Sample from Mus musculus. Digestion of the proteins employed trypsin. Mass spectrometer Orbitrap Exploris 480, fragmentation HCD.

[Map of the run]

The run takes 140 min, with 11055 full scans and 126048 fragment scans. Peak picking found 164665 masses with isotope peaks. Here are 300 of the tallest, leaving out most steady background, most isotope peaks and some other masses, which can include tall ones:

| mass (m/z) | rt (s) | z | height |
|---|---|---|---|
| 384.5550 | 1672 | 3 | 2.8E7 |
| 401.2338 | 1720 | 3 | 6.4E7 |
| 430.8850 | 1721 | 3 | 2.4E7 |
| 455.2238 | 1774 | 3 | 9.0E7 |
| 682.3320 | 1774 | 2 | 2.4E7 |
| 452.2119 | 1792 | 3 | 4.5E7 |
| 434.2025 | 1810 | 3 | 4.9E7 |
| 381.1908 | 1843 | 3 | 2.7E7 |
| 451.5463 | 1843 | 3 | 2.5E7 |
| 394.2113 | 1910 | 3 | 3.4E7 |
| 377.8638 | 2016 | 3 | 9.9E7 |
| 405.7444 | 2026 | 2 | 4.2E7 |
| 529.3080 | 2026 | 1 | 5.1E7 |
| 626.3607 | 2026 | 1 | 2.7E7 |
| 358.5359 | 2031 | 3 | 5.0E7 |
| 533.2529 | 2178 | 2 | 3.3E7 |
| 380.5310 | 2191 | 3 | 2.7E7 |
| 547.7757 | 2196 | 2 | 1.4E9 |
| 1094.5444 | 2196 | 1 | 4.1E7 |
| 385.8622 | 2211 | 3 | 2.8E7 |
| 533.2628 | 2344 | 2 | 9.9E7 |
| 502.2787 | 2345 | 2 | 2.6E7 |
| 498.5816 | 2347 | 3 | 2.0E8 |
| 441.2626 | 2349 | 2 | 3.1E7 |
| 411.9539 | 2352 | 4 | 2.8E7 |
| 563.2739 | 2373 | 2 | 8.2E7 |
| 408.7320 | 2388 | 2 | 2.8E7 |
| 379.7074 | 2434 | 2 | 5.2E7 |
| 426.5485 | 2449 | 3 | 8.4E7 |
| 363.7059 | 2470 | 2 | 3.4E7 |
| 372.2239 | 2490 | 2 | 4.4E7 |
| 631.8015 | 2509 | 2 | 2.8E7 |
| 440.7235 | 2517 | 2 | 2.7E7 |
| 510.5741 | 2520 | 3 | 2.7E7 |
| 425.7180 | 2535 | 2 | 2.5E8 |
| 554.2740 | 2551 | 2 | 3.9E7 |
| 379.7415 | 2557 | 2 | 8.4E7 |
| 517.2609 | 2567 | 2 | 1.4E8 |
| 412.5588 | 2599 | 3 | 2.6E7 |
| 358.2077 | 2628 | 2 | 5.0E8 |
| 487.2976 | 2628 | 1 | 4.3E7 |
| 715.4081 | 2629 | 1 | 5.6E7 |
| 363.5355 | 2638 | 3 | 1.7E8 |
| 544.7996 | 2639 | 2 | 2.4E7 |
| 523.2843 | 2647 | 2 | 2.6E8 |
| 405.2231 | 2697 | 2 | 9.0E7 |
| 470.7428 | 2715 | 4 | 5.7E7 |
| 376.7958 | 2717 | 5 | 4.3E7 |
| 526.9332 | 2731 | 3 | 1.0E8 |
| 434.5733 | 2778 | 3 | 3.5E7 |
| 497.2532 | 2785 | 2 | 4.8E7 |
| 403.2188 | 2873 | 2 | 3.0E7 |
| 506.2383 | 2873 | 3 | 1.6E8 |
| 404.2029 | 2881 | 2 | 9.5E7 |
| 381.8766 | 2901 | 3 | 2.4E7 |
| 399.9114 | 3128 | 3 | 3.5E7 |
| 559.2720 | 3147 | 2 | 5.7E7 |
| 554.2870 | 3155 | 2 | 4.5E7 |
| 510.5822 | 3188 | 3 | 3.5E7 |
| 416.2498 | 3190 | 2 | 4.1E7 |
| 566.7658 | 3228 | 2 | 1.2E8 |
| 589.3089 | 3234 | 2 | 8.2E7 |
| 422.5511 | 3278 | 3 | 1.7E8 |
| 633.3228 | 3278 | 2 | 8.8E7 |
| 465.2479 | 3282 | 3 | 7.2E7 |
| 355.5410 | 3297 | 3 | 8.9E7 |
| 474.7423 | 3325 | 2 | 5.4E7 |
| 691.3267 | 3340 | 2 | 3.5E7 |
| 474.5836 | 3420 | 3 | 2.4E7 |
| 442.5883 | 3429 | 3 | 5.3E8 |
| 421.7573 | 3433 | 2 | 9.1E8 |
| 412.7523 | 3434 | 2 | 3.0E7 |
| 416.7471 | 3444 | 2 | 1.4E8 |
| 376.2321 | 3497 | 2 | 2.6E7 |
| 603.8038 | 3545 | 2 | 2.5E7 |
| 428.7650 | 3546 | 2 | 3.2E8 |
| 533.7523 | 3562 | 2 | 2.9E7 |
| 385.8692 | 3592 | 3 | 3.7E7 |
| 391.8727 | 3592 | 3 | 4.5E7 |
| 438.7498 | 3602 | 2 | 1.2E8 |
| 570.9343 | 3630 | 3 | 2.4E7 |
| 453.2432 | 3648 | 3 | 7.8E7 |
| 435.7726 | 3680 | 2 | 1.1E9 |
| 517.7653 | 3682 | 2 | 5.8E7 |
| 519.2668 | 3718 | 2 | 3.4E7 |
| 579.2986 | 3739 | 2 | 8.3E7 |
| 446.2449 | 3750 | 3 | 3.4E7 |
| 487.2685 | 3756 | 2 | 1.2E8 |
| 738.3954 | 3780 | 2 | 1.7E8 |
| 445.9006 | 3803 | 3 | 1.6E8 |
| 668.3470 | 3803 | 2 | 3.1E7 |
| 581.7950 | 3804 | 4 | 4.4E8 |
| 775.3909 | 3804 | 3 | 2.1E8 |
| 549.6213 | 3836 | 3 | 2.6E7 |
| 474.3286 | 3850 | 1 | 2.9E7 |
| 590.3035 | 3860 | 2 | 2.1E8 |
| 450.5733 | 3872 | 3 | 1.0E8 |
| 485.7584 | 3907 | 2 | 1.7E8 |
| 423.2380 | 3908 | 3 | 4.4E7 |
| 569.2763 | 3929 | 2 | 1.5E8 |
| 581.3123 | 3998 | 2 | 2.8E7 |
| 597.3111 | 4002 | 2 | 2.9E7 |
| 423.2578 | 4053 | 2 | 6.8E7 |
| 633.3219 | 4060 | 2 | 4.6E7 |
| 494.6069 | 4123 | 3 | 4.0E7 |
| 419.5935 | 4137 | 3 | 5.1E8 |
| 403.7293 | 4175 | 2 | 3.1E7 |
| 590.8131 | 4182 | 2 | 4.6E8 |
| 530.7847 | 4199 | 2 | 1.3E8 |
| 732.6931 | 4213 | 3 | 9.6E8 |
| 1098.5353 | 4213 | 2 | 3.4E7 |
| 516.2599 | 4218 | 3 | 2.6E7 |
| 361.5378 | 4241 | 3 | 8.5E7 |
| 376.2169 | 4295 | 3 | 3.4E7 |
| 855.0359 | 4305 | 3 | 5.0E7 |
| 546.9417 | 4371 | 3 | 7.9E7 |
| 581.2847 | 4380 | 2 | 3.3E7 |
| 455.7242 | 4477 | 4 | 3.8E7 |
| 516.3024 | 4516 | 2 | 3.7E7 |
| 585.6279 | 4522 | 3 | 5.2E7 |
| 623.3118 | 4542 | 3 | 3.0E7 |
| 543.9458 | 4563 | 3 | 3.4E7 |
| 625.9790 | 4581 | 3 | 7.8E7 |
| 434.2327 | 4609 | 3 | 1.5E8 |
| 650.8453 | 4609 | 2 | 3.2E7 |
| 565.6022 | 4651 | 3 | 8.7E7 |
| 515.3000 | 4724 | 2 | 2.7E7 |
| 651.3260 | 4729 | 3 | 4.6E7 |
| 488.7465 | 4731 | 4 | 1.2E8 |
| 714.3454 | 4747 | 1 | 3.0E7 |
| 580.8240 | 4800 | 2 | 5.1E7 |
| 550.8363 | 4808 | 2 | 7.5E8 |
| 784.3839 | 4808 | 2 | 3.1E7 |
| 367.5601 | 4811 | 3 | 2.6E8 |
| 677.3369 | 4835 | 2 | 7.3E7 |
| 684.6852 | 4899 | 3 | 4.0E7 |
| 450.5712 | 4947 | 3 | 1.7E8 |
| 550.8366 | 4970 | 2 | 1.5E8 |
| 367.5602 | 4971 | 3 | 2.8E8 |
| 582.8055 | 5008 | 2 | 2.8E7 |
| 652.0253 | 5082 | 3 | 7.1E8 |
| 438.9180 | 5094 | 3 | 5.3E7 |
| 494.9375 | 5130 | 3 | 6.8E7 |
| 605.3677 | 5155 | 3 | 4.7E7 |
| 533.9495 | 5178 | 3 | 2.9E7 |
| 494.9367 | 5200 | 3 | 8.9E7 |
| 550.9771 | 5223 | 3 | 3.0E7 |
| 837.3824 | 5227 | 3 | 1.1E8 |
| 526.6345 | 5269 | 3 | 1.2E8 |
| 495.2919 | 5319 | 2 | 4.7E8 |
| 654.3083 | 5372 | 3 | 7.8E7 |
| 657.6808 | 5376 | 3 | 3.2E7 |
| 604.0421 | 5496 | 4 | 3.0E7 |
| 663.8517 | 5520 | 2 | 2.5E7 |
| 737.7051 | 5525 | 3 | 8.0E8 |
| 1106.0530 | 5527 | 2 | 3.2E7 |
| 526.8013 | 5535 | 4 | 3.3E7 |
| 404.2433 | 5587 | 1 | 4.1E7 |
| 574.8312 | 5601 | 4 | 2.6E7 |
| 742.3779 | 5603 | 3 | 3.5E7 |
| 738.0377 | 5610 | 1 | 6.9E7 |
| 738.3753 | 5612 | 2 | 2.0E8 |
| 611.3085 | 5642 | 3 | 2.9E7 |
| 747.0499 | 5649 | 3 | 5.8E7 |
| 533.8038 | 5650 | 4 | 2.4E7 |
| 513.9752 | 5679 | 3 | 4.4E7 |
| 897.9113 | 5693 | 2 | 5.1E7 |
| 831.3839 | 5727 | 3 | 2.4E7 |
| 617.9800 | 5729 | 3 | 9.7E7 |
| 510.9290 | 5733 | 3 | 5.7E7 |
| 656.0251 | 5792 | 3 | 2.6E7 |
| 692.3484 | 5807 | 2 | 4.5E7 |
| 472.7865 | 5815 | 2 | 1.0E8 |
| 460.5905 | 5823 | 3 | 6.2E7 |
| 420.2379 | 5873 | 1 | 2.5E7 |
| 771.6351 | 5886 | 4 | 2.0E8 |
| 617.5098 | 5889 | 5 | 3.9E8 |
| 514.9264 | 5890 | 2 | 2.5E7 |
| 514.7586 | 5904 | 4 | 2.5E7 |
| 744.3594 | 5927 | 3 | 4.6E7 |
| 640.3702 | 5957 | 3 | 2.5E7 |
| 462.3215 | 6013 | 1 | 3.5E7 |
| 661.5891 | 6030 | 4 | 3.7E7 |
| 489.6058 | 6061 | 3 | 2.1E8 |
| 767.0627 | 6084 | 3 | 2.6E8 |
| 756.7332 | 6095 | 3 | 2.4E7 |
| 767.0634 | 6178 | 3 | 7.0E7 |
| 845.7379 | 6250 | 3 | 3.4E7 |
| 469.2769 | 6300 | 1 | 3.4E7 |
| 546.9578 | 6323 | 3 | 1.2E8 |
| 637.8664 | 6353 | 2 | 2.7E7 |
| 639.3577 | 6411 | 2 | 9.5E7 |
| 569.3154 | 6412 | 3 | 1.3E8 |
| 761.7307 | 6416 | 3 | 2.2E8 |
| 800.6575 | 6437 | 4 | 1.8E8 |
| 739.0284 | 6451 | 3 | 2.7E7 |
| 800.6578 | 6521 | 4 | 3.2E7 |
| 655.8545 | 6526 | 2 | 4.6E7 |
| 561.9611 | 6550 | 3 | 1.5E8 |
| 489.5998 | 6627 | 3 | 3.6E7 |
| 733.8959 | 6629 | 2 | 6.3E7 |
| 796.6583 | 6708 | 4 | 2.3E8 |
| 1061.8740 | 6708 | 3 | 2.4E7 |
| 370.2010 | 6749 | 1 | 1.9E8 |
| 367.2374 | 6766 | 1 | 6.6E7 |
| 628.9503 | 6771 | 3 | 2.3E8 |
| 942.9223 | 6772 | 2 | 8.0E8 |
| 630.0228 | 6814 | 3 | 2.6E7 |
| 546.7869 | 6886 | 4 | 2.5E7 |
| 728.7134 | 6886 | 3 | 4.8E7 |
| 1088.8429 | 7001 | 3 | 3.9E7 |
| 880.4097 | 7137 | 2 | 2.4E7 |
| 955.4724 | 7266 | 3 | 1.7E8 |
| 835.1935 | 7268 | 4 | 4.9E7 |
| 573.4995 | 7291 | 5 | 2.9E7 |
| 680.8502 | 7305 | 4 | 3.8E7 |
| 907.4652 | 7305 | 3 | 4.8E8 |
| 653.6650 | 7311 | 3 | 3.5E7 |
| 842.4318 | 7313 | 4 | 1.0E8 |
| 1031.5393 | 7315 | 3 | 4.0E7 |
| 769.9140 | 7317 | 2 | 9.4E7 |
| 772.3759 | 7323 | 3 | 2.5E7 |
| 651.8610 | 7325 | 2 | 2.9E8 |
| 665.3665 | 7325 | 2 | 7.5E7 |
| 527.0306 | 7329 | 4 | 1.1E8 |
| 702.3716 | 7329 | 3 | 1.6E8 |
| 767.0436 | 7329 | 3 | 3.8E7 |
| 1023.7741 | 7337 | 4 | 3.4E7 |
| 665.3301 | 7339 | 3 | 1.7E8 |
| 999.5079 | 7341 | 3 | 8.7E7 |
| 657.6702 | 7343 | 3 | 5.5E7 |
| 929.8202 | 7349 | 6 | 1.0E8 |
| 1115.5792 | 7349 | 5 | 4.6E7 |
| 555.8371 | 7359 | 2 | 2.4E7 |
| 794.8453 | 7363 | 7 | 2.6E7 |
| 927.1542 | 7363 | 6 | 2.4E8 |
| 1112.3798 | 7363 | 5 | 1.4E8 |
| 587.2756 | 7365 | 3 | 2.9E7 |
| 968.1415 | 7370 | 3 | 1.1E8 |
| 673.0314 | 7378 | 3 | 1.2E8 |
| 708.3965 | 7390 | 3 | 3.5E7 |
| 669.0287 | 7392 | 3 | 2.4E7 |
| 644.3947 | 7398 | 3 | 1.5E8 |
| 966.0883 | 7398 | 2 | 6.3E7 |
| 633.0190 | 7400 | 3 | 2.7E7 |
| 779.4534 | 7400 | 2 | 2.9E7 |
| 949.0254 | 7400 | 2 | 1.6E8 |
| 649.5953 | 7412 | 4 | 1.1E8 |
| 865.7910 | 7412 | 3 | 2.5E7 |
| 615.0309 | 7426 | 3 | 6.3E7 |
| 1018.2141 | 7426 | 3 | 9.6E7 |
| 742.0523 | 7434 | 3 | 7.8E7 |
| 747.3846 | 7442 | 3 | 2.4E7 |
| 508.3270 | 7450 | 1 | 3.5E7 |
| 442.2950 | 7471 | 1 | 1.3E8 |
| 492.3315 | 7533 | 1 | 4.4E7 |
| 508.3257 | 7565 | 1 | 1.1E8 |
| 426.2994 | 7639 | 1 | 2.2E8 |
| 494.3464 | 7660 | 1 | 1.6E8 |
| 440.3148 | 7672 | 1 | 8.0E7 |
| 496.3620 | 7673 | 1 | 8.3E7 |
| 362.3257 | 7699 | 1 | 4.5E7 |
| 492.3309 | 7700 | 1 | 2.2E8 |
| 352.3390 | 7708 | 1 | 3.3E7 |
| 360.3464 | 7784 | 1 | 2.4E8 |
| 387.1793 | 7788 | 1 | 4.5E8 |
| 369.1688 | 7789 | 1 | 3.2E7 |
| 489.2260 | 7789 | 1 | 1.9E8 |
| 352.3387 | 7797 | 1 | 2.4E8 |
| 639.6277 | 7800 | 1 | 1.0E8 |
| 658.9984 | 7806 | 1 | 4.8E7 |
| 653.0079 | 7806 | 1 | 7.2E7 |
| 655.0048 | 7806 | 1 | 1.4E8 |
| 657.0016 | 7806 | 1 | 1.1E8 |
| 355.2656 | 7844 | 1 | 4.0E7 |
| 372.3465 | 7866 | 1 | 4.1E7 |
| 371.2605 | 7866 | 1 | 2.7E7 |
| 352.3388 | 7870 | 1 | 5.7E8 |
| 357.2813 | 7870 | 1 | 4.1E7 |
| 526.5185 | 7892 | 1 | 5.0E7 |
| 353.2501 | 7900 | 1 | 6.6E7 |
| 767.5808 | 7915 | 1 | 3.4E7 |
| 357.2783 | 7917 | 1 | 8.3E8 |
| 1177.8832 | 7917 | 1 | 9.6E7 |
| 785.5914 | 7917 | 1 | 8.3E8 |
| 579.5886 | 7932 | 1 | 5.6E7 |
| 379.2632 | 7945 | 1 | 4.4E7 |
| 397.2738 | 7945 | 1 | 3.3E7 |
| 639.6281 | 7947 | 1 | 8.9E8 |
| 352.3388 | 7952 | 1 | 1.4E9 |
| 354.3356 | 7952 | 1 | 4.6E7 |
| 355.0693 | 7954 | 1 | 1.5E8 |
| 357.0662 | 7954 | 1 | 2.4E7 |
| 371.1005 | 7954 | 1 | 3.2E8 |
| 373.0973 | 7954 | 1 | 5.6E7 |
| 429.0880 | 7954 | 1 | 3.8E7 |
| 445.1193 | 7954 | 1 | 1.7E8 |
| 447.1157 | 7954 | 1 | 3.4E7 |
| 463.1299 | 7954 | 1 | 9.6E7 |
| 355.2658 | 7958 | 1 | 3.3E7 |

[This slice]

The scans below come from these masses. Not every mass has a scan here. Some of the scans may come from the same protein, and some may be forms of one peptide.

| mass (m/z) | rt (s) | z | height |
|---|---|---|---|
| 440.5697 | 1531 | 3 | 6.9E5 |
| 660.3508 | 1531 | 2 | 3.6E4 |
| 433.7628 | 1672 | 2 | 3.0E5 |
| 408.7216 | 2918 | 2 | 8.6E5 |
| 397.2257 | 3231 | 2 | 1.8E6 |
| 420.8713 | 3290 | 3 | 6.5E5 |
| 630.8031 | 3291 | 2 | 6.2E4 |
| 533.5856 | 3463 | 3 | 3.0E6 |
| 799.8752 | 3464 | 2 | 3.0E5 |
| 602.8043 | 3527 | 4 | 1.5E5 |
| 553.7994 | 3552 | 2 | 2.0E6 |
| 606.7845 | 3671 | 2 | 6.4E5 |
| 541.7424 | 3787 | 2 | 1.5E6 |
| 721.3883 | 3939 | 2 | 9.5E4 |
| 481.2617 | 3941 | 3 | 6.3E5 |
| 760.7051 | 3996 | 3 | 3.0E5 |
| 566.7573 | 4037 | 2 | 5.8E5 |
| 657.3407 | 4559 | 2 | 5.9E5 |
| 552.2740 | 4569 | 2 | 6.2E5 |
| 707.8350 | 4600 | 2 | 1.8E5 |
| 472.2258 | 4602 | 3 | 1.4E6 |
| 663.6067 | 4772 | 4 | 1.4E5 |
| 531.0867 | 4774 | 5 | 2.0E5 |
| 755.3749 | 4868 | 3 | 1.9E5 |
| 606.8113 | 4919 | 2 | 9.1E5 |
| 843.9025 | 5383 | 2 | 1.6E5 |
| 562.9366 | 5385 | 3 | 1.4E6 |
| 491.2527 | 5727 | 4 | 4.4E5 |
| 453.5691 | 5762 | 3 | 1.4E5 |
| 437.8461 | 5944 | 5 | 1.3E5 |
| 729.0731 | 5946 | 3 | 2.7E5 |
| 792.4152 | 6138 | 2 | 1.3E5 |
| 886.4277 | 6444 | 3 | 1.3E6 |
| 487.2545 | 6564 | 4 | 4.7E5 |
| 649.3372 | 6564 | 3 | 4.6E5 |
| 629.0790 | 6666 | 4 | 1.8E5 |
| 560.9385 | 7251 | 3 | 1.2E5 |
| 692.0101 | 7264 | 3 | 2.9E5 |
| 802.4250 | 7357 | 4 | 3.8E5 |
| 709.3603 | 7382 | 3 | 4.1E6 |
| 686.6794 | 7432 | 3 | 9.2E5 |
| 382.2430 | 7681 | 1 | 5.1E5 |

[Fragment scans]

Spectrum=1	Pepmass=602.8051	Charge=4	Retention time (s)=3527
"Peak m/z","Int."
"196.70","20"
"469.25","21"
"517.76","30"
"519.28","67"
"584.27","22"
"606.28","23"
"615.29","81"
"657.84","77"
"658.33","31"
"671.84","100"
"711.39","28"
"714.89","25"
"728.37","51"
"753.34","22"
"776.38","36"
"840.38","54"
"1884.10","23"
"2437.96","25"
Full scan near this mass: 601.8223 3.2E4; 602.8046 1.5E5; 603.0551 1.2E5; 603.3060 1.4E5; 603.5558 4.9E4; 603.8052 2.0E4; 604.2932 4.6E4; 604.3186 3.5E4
Rank 1: KTDLSSHSQTSGILLSSM(ox)PSTSK, probability 90%
Annotation:
y(5) 519.28
y(7) 753.34
y(8) 840.38
b(12)++ 615.29
b(13)++ 671.84
b(14)++ 728.37
b(12)-H2O++ 606.28

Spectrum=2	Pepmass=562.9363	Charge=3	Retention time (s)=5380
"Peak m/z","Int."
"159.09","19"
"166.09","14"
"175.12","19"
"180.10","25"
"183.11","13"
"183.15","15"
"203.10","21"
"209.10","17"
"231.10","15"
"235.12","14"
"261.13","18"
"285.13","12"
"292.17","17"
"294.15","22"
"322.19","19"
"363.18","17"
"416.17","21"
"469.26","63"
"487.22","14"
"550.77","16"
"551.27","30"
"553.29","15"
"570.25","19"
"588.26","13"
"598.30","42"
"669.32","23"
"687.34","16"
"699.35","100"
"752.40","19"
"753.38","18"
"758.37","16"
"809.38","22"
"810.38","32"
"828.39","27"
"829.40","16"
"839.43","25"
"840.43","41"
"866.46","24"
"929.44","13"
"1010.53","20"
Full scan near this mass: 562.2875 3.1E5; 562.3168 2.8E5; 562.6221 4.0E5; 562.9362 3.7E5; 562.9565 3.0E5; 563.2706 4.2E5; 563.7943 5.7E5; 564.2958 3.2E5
Rank 1: MFHATVATETEFFR, probability 99%
Annotation:
y(1) 175.12
y(2) 322.19
y(3) 469.26
y(4) 598.30
y(5) 699.35
y(6) 828.39
y(7) 929.44
b(3) 416.17
b(5) 588.26
b(7) 758.37
y(6)-H2O 810.38
b(5)-H2O 570.25
b(6)-H2O 669.32
int(TE-CO) 203.10
int(HA) 209.10
int(TE) 231.10
int(FH) 285.13

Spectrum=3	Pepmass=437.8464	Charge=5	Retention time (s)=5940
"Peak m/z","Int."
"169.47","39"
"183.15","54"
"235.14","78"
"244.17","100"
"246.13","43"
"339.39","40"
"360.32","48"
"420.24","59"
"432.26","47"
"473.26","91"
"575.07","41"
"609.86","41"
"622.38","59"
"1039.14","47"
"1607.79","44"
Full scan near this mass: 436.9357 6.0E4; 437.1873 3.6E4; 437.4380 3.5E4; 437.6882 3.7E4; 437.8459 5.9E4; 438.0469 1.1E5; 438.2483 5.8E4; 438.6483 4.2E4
Rank 1: KEDFSKPIIYTLQHIQPK, probability 60%
Annotation:
y(2) 244.17
y(5) 622.38
y(7)++ 432.26
b(8)++ 473.26

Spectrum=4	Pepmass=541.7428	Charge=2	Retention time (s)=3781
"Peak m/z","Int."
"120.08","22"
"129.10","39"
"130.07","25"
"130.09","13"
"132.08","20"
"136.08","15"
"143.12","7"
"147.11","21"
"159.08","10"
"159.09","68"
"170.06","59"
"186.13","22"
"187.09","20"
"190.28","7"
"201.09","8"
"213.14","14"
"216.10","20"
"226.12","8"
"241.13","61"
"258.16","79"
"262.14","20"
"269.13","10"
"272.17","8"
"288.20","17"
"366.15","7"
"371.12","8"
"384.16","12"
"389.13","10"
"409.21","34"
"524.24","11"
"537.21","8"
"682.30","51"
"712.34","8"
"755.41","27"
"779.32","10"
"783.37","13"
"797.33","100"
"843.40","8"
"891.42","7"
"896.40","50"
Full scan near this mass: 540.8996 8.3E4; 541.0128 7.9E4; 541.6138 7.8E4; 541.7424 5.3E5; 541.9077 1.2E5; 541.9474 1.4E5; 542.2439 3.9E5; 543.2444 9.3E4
Rank 1: WVDGTDFDK, probability 99%
Annotation:
y(1) 147.11
y(2) 262.14
y(3) 409.21
y(4) 524.24
y(6) 682.30
y(7) 797.33
y(8) 896.40
y(1)-H2O 129.10
y(1)-NH3 130.09
y(7)-H2O 779.32
a(2) 258.16
int(GT) 159.08
int(DGTD) 389.13
imm. F 120.08
imm. W 159.09

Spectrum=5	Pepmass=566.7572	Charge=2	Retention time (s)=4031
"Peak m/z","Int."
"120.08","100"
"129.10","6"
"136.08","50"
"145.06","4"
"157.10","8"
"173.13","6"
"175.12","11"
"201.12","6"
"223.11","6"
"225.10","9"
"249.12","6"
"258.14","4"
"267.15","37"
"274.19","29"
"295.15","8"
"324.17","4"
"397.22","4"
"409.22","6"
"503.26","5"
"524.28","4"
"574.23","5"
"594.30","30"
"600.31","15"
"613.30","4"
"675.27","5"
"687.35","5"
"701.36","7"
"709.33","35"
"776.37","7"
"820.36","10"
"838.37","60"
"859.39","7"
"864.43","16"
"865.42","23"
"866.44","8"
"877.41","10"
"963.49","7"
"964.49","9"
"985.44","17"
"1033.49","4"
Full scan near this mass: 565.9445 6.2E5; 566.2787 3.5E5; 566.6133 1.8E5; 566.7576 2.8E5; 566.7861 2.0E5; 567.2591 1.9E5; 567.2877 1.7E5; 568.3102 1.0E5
Rank 1: FFEDGQSFR, probability 99%
Annotation:
y(1) 175.12
y(3) 409.22
y(5) 594.30
y(6) 709.33
y(7) 838.37
y(8) 985.44
b(2) 295.15
y(7)-H2O 820.36
a(2) 267.15
imm. F 120.08
Looks chimeric with: GSYSLSHVYTPNDVR (3+), giving b(2) 145.06, y(2) 274.19, y(4) 503.26, y(5) 600.31, y(6) 701.36, y(8) 963.49

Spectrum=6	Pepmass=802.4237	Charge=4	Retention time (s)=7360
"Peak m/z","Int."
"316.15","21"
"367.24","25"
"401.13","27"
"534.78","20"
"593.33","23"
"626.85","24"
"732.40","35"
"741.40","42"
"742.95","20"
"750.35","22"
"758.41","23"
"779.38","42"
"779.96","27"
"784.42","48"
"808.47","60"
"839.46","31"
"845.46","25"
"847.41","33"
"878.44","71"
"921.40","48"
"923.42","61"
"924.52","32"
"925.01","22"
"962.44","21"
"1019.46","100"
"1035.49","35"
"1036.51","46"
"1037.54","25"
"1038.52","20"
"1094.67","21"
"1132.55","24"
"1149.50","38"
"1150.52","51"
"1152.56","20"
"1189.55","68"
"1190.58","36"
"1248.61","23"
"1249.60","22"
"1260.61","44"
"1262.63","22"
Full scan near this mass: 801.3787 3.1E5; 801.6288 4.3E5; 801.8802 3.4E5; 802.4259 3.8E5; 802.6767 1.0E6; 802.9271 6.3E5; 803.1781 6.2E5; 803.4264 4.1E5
Rank 1: MKYPHLVAGALAASAPVVAVAGLGDSYQFFR, probability 90%
Annotation:
y(6) 847.41
y(7) 962.44
y(8) 1019.46
y(9) 1132.55
y(10) 1189.55
y(11) 1260.61
b(10)++ 534.78
b(12)++ 626.85
b(15)++ 741.40
b(17)++ 839.46
b(19)++ 924.52
b(15)-H2O++ 732.40
int(APVV) 367.24

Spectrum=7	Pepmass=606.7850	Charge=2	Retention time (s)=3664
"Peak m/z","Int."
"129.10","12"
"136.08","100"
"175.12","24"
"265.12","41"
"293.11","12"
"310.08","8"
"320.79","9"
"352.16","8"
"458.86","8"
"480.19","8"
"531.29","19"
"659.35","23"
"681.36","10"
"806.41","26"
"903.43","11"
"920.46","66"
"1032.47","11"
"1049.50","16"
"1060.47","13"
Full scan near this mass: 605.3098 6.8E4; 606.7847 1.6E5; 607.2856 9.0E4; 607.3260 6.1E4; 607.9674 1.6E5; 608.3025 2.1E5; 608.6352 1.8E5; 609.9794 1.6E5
Rank 1: YENFQNLER, probability 99%
Annotation:
y(1) 175.12
y(4) 531.29
y(5) 659.35
y(6) 806.41
y(7) 920.46
y(8) 1049.50
b(2) 293.11
y(7)-NH3 903.43
y(8)-NH3 1032.47
a(2) 265.12
imm. Y 136.08

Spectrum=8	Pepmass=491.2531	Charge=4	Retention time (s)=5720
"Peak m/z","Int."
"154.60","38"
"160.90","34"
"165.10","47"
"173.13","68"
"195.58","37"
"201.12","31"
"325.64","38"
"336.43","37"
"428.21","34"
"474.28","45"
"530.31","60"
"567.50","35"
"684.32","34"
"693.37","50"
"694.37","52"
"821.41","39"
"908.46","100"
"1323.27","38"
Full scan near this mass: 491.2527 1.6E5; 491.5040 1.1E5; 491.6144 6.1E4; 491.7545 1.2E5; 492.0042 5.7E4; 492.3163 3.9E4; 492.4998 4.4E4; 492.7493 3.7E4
Rank 1: NM(ox)LHATVATVSQYFHVK, probability 90%
Annotation:
y(4) 530.31
y(5) 693.37
y(6) 821.41
y(7) 908.46
b(6) 684.32

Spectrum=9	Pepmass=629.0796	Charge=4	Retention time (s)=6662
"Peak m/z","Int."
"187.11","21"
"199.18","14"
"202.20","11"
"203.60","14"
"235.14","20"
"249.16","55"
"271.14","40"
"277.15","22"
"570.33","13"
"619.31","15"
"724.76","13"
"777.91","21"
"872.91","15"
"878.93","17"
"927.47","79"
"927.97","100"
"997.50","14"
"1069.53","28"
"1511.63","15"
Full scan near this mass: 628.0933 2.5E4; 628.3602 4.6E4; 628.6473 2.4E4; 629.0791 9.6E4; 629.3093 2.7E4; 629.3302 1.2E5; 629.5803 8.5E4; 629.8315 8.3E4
Rank 1: IYVGNLPSDVREKDLEDLFYK, probability 90%
Annotation:
y(4) 570.33
y(7) 927.47
y(12)++ 777.91
y(14)++ 878.93
y(18)++ 1069.53
b(2) 277.15
a(2) 249.16

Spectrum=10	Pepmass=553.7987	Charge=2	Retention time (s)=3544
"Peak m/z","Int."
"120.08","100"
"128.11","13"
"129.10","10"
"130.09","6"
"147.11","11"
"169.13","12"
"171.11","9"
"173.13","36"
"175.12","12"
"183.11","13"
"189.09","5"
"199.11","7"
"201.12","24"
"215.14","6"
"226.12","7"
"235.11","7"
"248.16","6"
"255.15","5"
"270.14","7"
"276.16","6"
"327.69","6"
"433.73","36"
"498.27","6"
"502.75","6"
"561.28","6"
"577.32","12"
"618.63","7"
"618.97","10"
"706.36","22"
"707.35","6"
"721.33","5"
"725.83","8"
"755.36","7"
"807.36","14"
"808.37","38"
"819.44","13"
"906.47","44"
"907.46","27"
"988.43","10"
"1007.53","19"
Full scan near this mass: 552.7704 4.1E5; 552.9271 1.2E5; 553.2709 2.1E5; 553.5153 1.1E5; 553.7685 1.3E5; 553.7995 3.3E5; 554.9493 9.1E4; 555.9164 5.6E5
Rank 1: VTSLESTLEK, probability 99%
Annotation:
y(1) 147.11
y(2) 276.16
y(5) 577.32
y(6) 706.36
y(7) 819.44
y(8) 906.47
y(9) 1007.53
b(2) 201.12
y(1)-H2O 129.10
y(1)-NH3 130.09
b(2)-H2O 183.11
b(3)-H2O 270.14
a(2) 173.13

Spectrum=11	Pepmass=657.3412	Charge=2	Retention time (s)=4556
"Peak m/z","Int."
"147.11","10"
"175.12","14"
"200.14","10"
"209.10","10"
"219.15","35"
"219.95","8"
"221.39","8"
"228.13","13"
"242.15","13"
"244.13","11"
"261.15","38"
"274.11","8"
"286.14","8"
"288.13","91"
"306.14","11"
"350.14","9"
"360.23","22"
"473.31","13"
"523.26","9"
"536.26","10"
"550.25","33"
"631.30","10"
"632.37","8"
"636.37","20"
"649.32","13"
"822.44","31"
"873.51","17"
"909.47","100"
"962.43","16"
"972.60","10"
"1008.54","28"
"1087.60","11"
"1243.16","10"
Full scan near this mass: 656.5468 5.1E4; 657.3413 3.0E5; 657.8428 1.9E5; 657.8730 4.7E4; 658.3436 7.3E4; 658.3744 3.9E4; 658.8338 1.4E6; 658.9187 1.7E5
Rank 1: GTFVSGEYLVNK, probability 99%
Annotation:
y(1) 147.11
y(2) 261.15
y(3) 360.23
y(4) 473.31
y(5) 636.37
y(7) 822.44
y(8) 909.47
y(9) 1008.54
b(3) 306.14
y(2)-NH3 244.13
b(3)-H2O 288.13
int(SGE) 274.11
int(GEY) 350.14

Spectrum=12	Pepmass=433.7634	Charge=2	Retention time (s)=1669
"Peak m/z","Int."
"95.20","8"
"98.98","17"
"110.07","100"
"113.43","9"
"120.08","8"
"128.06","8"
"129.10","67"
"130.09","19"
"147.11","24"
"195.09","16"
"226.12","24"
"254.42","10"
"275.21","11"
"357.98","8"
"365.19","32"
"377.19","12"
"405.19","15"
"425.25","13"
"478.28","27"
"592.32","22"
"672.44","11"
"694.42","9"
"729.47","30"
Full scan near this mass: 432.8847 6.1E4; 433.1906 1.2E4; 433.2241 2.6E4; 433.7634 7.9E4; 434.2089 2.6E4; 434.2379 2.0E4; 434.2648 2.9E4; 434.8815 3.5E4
Rank 1: HGGLINKK, probability 99%
Annotation:
y(1) 147.11
y(2) 275.21
y(6) 672.44
y(7) 729.47
b(2) 195.09
b(4) 365.19
b(5) 478.28
b(6) 592.32
y(1)-H2O 129.10
y(1)-NH3 130.09
prec-NH3++ 425.25
imm. H 110.07

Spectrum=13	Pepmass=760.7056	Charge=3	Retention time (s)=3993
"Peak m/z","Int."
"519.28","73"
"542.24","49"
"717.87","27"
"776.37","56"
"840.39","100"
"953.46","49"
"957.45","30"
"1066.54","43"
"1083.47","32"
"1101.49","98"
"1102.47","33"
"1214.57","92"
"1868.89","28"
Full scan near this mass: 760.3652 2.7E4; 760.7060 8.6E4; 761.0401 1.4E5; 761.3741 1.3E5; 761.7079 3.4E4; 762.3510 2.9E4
Rank 1: TDLSSHSQTSGILLSSM(ox)PSTSK, probability 60%
Annotation:
y(5) 519.28
y(8) 840.39
y(9) 953.46
y(10) 1066.54
b(11) 1101.49
b(12) 1214.57
b(11)-H2O 1083.47
b(11)-H2O++ 542.24

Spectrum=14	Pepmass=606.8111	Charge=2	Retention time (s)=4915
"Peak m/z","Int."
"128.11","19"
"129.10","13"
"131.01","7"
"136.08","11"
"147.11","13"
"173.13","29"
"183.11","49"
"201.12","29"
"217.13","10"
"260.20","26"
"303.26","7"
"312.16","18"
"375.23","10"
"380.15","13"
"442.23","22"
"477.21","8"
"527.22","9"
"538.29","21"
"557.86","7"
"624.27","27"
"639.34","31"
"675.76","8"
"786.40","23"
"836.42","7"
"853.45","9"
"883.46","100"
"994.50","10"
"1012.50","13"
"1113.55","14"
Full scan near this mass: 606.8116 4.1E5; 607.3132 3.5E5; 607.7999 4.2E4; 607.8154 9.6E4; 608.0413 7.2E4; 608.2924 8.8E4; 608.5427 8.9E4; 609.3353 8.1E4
Rank 1: VTEPFTYDLK, probability 99%
Annotation:
y(1) 147.11
y(2) 260.20
y(3) 375.23
y(4) 538.29
y(5) 639.34
y(6) 786.40
y(7) 883.46
y(7)++ 442.23
y(8) 1012.50
y(9) 1113.55
b(2) 201.12
y(1)-H2O 129.10
y(8)-H2O 994.50
b(2)-H2O 183.11
b(3)-H2O 312.16
a(2) 173.13
int(TYD) 380.15
int(FTYD) 527.22
int(PFTYD) 624.27
imm. Y 136.08

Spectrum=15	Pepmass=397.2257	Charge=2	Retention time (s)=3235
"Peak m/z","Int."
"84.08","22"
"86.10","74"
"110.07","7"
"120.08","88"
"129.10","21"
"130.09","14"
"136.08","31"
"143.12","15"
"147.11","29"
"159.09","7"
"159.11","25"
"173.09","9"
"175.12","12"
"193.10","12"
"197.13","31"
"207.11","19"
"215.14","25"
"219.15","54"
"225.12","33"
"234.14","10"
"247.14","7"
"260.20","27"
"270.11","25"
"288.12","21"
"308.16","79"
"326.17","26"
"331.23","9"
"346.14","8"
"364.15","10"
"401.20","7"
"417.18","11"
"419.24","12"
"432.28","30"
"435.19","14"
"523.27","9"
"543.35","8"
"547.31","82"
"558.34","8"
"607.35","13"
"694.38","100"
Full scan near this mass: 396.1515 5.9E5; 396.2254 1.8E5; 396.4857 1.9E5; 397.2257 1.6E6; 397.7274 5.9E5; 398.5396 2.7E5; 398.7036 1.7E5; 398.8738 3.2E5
Rank 1: VFDTALK, probability 99%
Annotation:
y(1) 147.11
y(2) 260.20
y(3) 331.23
y(4) 432.28
y(5) 547.31
y(6) 694.38
b(2) 247.14
y(1)-H2O 129.10
y(1)-NH3 130.09
a(2) 219.15
int(TA) 173.09
int(DTA-H2O) 270.11
int(DTA) 288.12
int(FDT-H2O) 346.14
int(FDT) 364.15
int(DTAL) 401.20
int(FDTA) 435.19
imm. K-NH3 84.08
imm. L/I 86.10
imm. F 120.08

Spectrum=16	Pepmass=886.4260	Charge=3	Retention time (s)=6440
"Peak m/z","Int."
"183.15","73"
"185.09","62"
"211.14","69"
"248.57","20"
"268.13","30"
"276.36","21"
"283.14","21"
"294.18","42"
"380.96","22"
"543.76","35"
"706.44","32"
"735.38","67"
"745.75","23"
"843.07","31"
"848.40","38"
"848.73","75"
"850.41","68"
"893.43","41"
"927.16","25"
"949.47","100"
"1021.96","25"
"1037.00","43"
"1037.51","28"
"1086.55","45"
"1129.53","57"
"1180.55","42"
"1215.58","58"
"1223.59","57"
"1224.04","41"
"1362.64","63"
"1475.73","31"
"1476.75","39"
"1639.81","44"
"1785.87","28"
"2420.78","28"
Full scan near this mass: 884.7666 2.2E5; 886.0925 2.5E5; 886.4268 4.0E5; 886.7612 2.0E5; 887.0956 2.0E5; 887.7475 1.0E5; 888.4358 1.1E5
Rank 1: unknown

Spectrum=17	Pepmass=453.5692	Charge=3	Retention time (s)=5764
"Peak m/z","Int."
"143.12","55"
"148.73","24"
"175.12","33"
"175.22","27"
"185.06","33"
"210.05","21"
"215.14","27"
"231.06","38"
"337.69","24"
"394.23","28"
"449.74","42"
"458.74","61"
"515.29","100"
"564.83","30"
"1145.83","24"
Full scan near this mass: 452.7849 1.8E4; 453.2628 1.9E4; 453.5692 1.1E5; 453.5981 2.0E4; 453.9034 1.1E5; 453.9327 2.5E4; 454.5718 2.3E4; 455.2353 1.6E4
Rank 1: DDVLEILDDRR, probability 99%
Annotation:
y(1) 175.12
y(5)++ 337.69
y(6)++ 394.23
y(7)++ 458.74
y(8)++ 515.29
y(9)++ 564.83
b(2) 231.06
y(7)-H2O++ 449.74

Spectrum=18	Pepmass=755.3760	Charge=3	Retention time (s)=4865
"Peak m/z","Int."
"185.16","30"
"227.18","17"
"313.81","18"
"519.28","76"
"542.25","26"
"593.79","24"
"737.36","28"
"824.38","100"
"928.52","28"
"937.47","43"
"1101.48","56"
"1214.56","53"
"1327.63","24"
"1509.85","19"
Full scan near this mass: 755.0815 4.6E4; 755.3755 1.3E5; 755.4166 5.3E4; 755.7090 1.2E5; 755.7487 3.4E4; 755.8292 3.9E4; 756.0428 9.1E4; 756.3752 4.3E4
Rank 1: TDLSSHSQTSGILLSSMPSTSK, probability 90%
Annotation:
y(5) 519.28
y(8) 824.38
y(9) 937.47
b(11) 1101.48
b(12) 1214.56
b(11)-H2O++ 542.25
int(IL) 227.18

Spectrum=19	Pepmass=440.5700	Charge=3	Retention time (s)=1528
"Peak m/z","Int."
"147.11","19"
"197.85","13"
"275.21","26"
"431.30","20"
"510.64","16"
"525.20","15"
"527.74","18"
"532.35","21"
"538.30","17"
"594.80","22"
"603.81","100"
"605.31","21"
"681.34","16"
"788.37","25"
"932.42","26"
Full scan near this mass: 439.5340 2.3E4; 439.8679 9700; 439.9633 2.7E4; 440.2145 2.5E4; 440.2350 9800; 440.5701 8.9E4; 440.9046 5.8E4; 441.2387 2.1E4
Rank 1: IMREEETGVKK, probability 99%
Annotation:
y(1) 147.11
y(2) 275.21
y(4) 431.30
y(5) 532.35
y(9)++ 538.30
y(10)++ 603.81
b(6) 788.37
y(10)-H2O++ 594.80

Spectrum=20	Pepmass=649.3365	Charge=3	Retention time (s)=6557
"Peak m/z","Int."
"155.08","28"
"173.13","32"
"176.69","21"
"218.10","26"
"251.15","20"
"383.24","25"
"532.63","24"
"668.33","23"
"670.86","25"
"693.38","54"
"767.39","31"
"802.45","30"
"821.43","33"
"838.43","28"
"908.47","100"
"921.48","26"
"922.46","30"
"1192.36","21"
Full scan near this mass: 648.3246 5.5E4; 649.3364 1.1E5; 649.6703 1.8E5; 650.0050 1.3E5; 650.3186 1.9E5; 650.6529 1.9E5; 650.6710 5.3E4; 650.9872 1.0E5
Against scan 8, this peptide measures about 16.00 Da lighter. Recurring here: that scan's y(5), y(6) and y(7). Shifted by that mass: that scan's b(6) to 668.33.
Rank 1: NMLHATVATVSQYFHVK, probability 90%
Annotation:
y(3) 383.24
y(5) 693.38
y(6) 821.43
y(7) 908.47
b(6) 668.33
b(7) 767.39
b(8) 838.43
b(9)-H2O 921.48
b(9)-NH3 922.46
a(2) 218.10
int(LH) 251.15

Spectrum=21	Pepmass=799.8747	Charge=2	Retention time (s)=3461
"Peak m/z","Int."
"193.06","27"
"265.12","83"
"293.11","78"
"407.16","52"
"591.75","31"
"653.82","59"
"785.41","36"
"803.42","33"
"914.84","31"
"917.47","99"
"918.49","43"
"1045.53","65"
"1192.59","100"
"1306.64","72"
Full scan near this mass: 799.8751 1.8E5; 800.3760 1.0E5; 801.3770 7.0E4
Relative to scan 7, this peptide measures about 386.18 Da heavier. Shared peaks include scan 7's b(2). Moved by the same mass: that scan's y(4) to 917.47 (y(7) here), y(5) to 1045.53 (y(8) here), y(6) to 1192.59 (y(9) here), y(7) to 1306.64 (y(10) here).
Rank 1: YENFQNLEREEK, probability 90%
Annotation:
y(6) 803.42
y(7) 917.47
y(8) 1045.53
y(9) 1192.59
y(10) 1306.64
y(10)++ 653.82
b(2) 293.11
b(3) 407.16
y(6)-H2O 785.41
a(2) 265.12

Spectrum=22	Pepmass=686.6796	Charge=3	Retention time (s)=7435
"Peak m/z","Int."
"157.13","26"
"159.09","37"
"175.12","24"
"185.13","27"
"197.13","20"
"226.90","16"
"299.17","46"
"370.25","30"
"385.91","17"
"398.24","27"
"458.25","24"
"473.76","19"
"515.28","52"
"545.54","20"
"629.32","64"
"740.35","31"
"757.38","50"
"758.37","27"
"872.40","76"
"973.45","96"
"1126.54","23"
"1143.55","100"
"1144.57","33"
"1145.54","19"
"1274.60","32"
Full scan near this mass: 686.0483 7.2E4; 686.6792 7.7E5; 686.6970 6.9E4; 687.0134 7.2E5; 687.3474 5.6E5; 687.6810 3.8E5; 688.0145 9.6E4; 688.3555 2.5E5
Rank 1: LANVLSWMGLTDQNGPWR, probability 99%
Annotation:
y(1) 175.12
y(3) 458.25
y(4) 515.28
y(5) 629.32
y(6) 757.38
y(7) 872.40
y(8) 973.45
y(10) 1143.55
y(11) 1274.60
b(2) 185.13
b(3) 299.17
b(4) 398.24
y(6)-NH3 740.35
y(10)-NH3 1126.54
a(2) 157.13
a(4) 370.25
imm. W 159.09

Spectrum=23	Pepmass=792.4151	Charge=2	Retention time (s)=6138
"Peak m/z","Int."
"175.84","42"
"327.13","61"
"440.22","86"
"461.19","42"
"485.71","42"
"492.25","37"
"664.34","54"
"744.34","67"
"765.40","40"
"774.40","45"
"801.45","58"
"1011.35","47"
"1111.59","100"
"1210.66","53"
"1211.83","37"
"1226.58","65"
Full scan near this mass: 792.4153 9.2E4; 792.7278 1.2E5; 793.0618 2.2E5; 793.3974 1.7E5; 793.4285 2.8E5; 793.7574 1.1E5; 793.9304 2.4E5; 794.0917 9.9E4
Rank 1: GTSGAVFYGVFTLHK, probability 60%
Annotation:
y(7) 801.45
y(9) 1111.59
y(10) 1210.66

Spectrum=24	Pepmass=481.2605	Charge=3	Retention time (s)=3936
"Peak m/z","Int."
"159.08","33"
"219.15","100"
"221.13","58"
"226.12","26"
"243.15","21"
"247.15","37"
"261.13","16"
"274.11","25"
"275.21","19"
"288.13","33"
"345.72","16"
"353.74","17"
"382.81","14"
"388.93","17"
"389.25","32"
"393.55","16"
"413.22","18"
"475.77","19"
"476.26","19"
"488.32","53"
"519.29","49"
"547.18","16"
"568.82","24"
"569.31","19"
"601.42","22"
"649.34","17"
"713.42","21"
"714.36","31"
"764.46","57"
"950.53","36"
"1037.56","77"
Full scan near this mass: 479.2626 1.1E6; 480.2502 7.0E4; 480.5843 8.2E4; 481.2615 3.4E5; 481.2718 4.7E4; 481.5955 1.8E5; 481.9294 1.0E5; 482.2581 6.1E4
Relative to scan 11, this peptide measures about 128.09 Da heavier. Shifted by that mass: scan 11's y(1) to 275.21 (y(2) here), y(2) to 389.25 (y(3) here), y(3) to 488.32 (y(4) here), y(5) to 764.46 (y(6) here), y(7) to 950.53 (y(8) here).
Rank 1: GTFVSGEYLVNKK, probability 99%
Annotation:
y(2) 275.21
y(3) 389.25
y(4) 488.32
y(6) 764.46
y(8) 950.53
y(8)++ 475.77
y(9) 1037.56
y(9)++ 519.29
y(10)++ 568.82
b(2) 159.08
b(3)-H2O 288.13
int(FV-CO) 219.15
int(NK) 243.15
int(FV) 247.15
int(SGE) 274.11

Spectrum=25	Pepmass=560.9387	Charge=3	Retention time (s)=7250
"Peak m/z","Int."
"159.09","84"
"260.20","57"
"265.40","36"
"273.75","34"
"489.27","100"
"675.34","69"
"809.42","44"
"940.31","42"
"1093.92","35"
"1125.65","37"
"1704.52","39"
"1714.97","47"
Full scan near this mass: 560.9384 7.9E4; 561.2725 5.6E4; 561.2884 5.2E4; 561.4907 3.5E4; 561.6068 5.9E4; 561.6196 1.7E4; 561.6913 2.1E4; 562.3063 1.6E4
Rank 1: QDWLQTSFWGGDLK, probability 60%
Annotation:
y(2) 260.20
y(5) 489.27
y(6) 675.34
imm. W 159.09

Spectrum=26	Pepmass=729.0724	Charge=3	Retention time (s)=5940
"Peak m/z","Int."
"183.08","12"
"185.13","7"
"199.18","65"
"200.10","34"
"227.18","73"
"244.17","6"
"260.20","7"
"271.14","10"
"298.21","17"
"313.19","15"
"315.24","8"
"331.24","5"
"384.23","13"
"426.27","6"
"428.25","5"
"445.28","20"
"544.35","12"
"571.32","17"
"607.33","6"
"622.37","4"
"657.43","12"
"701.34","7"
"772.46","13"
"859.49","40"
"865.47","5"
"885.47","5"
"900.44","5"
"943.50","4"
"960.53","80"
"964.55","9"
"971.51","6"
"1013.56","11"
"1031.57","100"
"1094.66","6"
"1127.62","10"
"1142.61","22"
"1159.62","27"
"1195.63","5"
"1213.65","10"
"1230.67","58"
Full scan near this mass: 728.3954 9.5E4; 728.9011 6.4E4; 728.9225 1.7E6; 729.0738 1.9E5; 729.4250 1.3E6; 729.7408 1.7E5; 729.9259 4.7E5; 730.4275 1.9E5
Rank 1: KEDFSKPIIYTLQHIQPK, probability 60%
Annotation:
y(2) 244.17
y(5) 622.37
y(8) 964.55
y(9) 1127.62
b(16)++ 971.51
Looks chimeric with: ILAQATSDLVNAIK (2+), giving b(2) 227.18, y(2) 260.20, b(3) 298.21, y(3) 331.24, b(4) 426.27, y(4) 445.28, y(5) 544.35, y(6) 657.43, y(8) 859.49, y(9) 960.53, y(10) 1031.57, y(11) 1159.62, y(12) 1230.67

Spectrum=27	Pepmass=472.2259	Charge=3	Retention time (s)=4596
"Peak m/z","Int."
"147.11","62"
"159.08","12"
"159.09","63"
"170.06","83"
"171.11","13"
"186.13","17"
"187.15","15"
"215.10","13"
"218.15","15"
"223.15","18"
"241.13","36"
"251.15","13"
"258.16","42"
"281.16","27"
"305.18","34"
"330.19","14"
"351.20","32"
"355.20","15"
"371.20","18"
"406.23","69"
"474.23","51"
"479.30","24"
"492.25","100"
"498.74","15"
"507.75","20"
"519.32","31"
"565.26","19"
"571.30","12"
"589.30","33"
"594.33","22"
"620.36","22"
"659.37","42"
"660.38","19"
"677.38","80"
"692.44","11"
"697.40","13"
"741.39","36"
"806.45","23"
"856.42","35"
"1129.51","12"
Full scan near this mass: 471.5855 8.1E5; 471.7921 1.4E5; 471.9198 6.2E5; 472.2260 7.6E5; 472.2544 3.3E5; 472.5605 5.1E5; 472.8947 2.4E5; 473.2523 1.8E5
Relative to scan 4, the neutral mass is about 332.18 Da heavier. The peaks in common include scan 4's y(1). Moved by the same mass: scan 4's y(2) to 594.33 (y(5) here), y(3) to 741.39 (y(6) here), y(4) to 856.42 (y(7) here), y(7) to 1129.51 (y(10) here).
Rank 1: WVDGTDFDKGFK, probability 99%
Annotation:
y(1) 147.11
y(3) 351.20
y(4) 479.30
y(5) 594.33
y(6) 741.39
y(6)++ 371.20
y(7) 856.42
y(9)++ 507.75
y(10) 1129.51
y(10)++ 565.26
y(9)-H2O++ 498.74
a(2) 258.16
imm. W 159.09

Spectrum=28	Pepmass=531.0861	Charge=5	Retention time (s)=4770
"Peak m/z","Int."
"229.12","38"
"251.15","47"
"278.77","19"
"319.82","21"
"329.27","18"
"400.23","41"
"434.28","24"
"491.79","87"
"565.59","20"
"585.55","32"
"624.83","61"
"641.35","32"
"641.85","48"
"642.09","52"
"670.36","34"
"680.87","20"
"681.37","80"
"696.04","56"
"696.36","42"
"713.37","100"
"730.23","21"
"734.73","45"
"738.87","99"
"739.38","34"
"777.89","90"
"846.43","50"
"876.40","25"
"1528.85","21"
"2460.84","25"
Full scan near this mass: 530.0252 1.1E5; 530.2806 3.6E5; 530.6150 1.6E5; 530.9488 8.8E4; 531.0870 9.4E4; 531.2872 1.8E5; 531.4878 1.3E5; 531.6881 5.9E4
Rank 1: AQLHVQGLLHESGPSDDRIVVPQR, probability 90%
Annotation:
y(3) 400.23
y(7)++ 434.28
y(8)++ 491.79
y(11)++ 641.35
y(13)++ 713.37
y(14)++ 777.89
y(15)++ 846.43
y(20)+++ 734.73

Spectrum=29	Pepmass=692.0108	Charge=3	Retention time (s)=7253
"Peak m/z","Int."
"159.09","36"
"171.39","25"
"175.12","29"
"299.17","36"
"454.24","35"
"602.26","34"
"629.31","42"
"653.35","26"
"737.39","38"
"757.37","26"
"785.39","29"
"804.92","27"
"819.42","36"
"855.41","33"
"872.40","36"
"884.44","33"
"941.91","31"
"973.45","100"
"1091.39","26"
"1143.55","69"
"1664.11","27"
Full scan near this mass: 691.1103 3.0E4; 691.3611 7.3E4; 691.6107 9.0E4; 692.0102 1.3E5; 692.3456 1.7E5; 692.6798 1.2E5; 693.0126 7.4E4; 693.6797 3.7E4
Compared with scan 22, this peptide measures about 15.99 Da heavier. Shared peaks include that scan's b(3), y(1), y(5), y(6), y(7), y(8) and y(10).
Rank 1: LANVLSWM(ox)GLTDQNGPWR, probability 90%
Annotation:
y(1) 175.12
y(5) 629.31
y(6) 757.37
y(7) 872.40
y(8) 973.45
y(10) 1143.55
b(3) 299.17
imm. W 159.09

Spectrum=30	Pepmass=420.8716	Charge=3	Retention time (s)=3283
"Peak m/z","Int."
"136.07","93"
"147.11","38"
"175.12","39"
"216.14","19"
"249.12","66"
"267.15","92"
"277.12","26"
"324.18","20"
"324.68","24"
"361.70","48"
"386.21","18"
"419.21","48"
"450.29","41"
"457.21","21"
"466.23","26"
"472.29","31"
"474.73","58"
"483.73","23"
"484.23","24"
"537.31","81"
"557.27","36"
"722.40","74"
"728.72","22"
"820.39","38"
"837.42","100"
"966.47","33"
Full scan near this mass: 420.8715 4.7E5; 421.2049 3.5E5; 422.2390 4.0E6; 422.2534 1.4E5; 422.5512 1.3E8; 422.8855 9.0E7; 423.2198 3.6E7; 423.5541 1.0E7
Compared with scan 5, the neutral mass is about 128.09 Da heavier. Moved by the same mass: that scan's y(3) to 537.31 (y(4) here), y(5) to 722.40 (y(6) here), y(6) to 837.42 (y(7) here), y(7) to 966.47 (y(8) here).
Rank 1: FFEDGQSFRK, probability 99%
Annotation:
y(1) 147.11
y(3) 450.29
y(4) 537.31
y(6) 722.40
y(6)++ 361.70
y(7) 837.42
y(7)++ 419.21
y(8) 966.47
y(8)++ 483.73
y(9)++ 557.27
y(5)-H2O++ 324.18
y(5)-NH3++ 324.68
y(7)-NH3 820.39
y(8)-H2O++ 474.73
a(2) 267.15
int(FE-CO) 249.12
int(FE) 277.12
y(8)++ 13C 484.23

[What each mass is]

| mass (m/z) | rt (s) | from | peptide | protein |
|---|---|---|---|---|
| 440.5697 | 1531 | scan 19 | IMREEETGVKK | Ifi204 |
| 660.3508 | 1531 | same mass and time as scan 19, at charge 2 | IMREEETGVKK | Ifi204 |
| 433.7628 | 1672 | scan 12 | HGGLINKK | Pfn1 |
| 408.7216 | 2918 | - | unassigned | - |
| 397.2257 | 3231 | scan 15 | VFDTALK | Ifi204 |
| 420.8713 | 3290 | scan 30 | FFEDGQSFRK | Adgre1 |
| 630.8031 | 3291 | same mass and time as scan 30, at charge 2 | FFEDGQSFRK | Adgre1 |
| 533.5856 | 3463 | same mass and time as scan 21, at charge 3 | YENFQNLEREEK | Mgl2 |
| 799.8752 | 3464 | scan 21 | YENFQNLEREEK | Mgl2 |
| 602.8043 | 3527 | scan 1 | KTDLSSHSQTSGILLSSM(ox)PSTSK | Adgre1 |
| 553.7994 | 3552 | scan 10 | VTSLESTLEK | Mgl2 |
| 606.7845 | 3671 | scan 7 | YENFQNLER | Mgl2 |
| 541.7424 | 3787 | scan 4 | WVDGTDFDK | Mgl2 |
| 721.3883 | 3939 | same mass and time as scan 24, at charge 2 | GTFVSGEYLVNKK | Ifi204 |
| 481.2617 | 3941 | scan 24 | GTFVSGEYLVNKK | Ifi204 |
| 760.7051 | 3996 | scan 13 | TDLSSHSQTSGILLSSM(ox)PSTSK (uncertain) | Adgre1, if the peptide is right |
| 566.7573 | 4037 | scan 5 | FFEDGQSFR | Adgre1 |
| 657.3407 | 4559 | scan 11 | GTFVSGEYLVNK | Ifi204 |
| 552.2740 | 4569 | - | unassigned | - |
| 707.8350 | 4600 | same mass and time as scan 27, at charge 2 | WVDGTDFDKGFK | Mgl2 |
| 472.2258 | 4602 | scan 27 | WVDGTDFDKGFK | Mgl2 |
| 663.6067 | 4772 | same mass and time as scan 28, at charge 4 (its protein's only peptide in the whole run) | AQLHVQGLLHESGPSDDRIVVPQR | Spns1 (rests on one peptide) |
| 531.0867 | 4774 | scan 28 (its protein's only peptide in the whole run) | AQLHVQGLLHESGPSDDRIVVPQR | Spns1 (rests on one peptide) |
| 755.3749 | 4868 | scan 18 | TDLSSHSQTSGILLSSMPSTSK | Adgre1 |
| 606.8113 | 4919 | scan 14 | VTEPFTYDLK | Ifi204 |
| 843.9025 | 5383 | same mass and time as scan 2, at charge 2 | MFHATVATETEFFR | Ifi204 (or a close relative) |
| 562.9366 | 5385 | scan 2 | MFHATVATETEFFR | Ifi204 (or a close relative) |
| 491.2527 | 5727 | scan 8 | NM(ox)LHATVATVSQYFHVK | Ifi204 |
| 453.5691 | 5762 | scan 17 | DDVLEILDDRR | Eps8 |
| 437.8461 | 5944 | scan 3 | KEDFSKPIIYTLQHIQPK (uncertain) | Adgre1, if the peptide is right |
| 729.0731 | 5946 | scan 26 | KEDFSKPIIYTLQHIQPK (uncertain) | Adgre1, if the peptide is right |
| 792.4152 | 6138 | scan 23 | GTSGAVFYGVFTLHK (uncertain) | Ifi204 (or a close relative), if the peptide is right |
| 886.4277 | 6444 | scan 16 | unassigned | - |
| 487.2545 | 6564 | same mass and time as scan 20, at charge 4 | NMLHATVATVSQYFHVK | Ifi204 |
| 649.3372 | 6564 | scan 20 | NMLHATVATVSQYFHVK | Ifi204 |
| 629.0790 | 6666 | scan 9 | IYVGNLPSDVREKDLEDLFYK | Srsf9 |
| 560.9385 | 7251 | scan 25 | QDWLQTSFWGGDLK (uncertain) | Dpp7, if the peptide is right |
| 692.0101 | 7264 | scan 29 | LANVLSWM(ox)GLTDQNGPWR | Mgl2 |
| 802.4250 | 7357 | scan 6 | MKYPHLVAGALAASAPVVAVAGLGDSYQFFR | Dpp7 |
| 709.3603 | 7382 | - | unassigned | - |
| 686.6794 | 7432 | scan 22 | LANVLSWMGLTDQNGPWR | Mgl2 |
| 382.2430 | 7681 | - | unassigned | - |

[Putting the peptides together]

- Scans 1, 5, 18 and 30: 4 peptides of Adhesion G protein-coupled receptor E1 (Adgre1, Q61549). These scans cover residues 544-553 and 907-929 of its 931 residues. Scans 3, 13 and 26 may belong here too.
- Scans 2, 8, 11, 14, 15, 19, 20 and 24: 7 peptides of Interferon-activable protein 204 (Ifi204, P0DOV2). These scans cover residues 158-168, 251-267, 440-449, 454-467, 470-476 and 539-551 of its 619 residues. 1 of the peptides could also come from a close relative. Scan 23 may belong here too.
- Scans 4, 7, 10, 21, 22, 27 and 29: 6 peptides of Macrophage galactose N-acetyl-galactosamine specific lectin 2 (Mgl2, A9XX86). These scans cover residues 5-16, 138-147 and 241-270 of its 381 residues.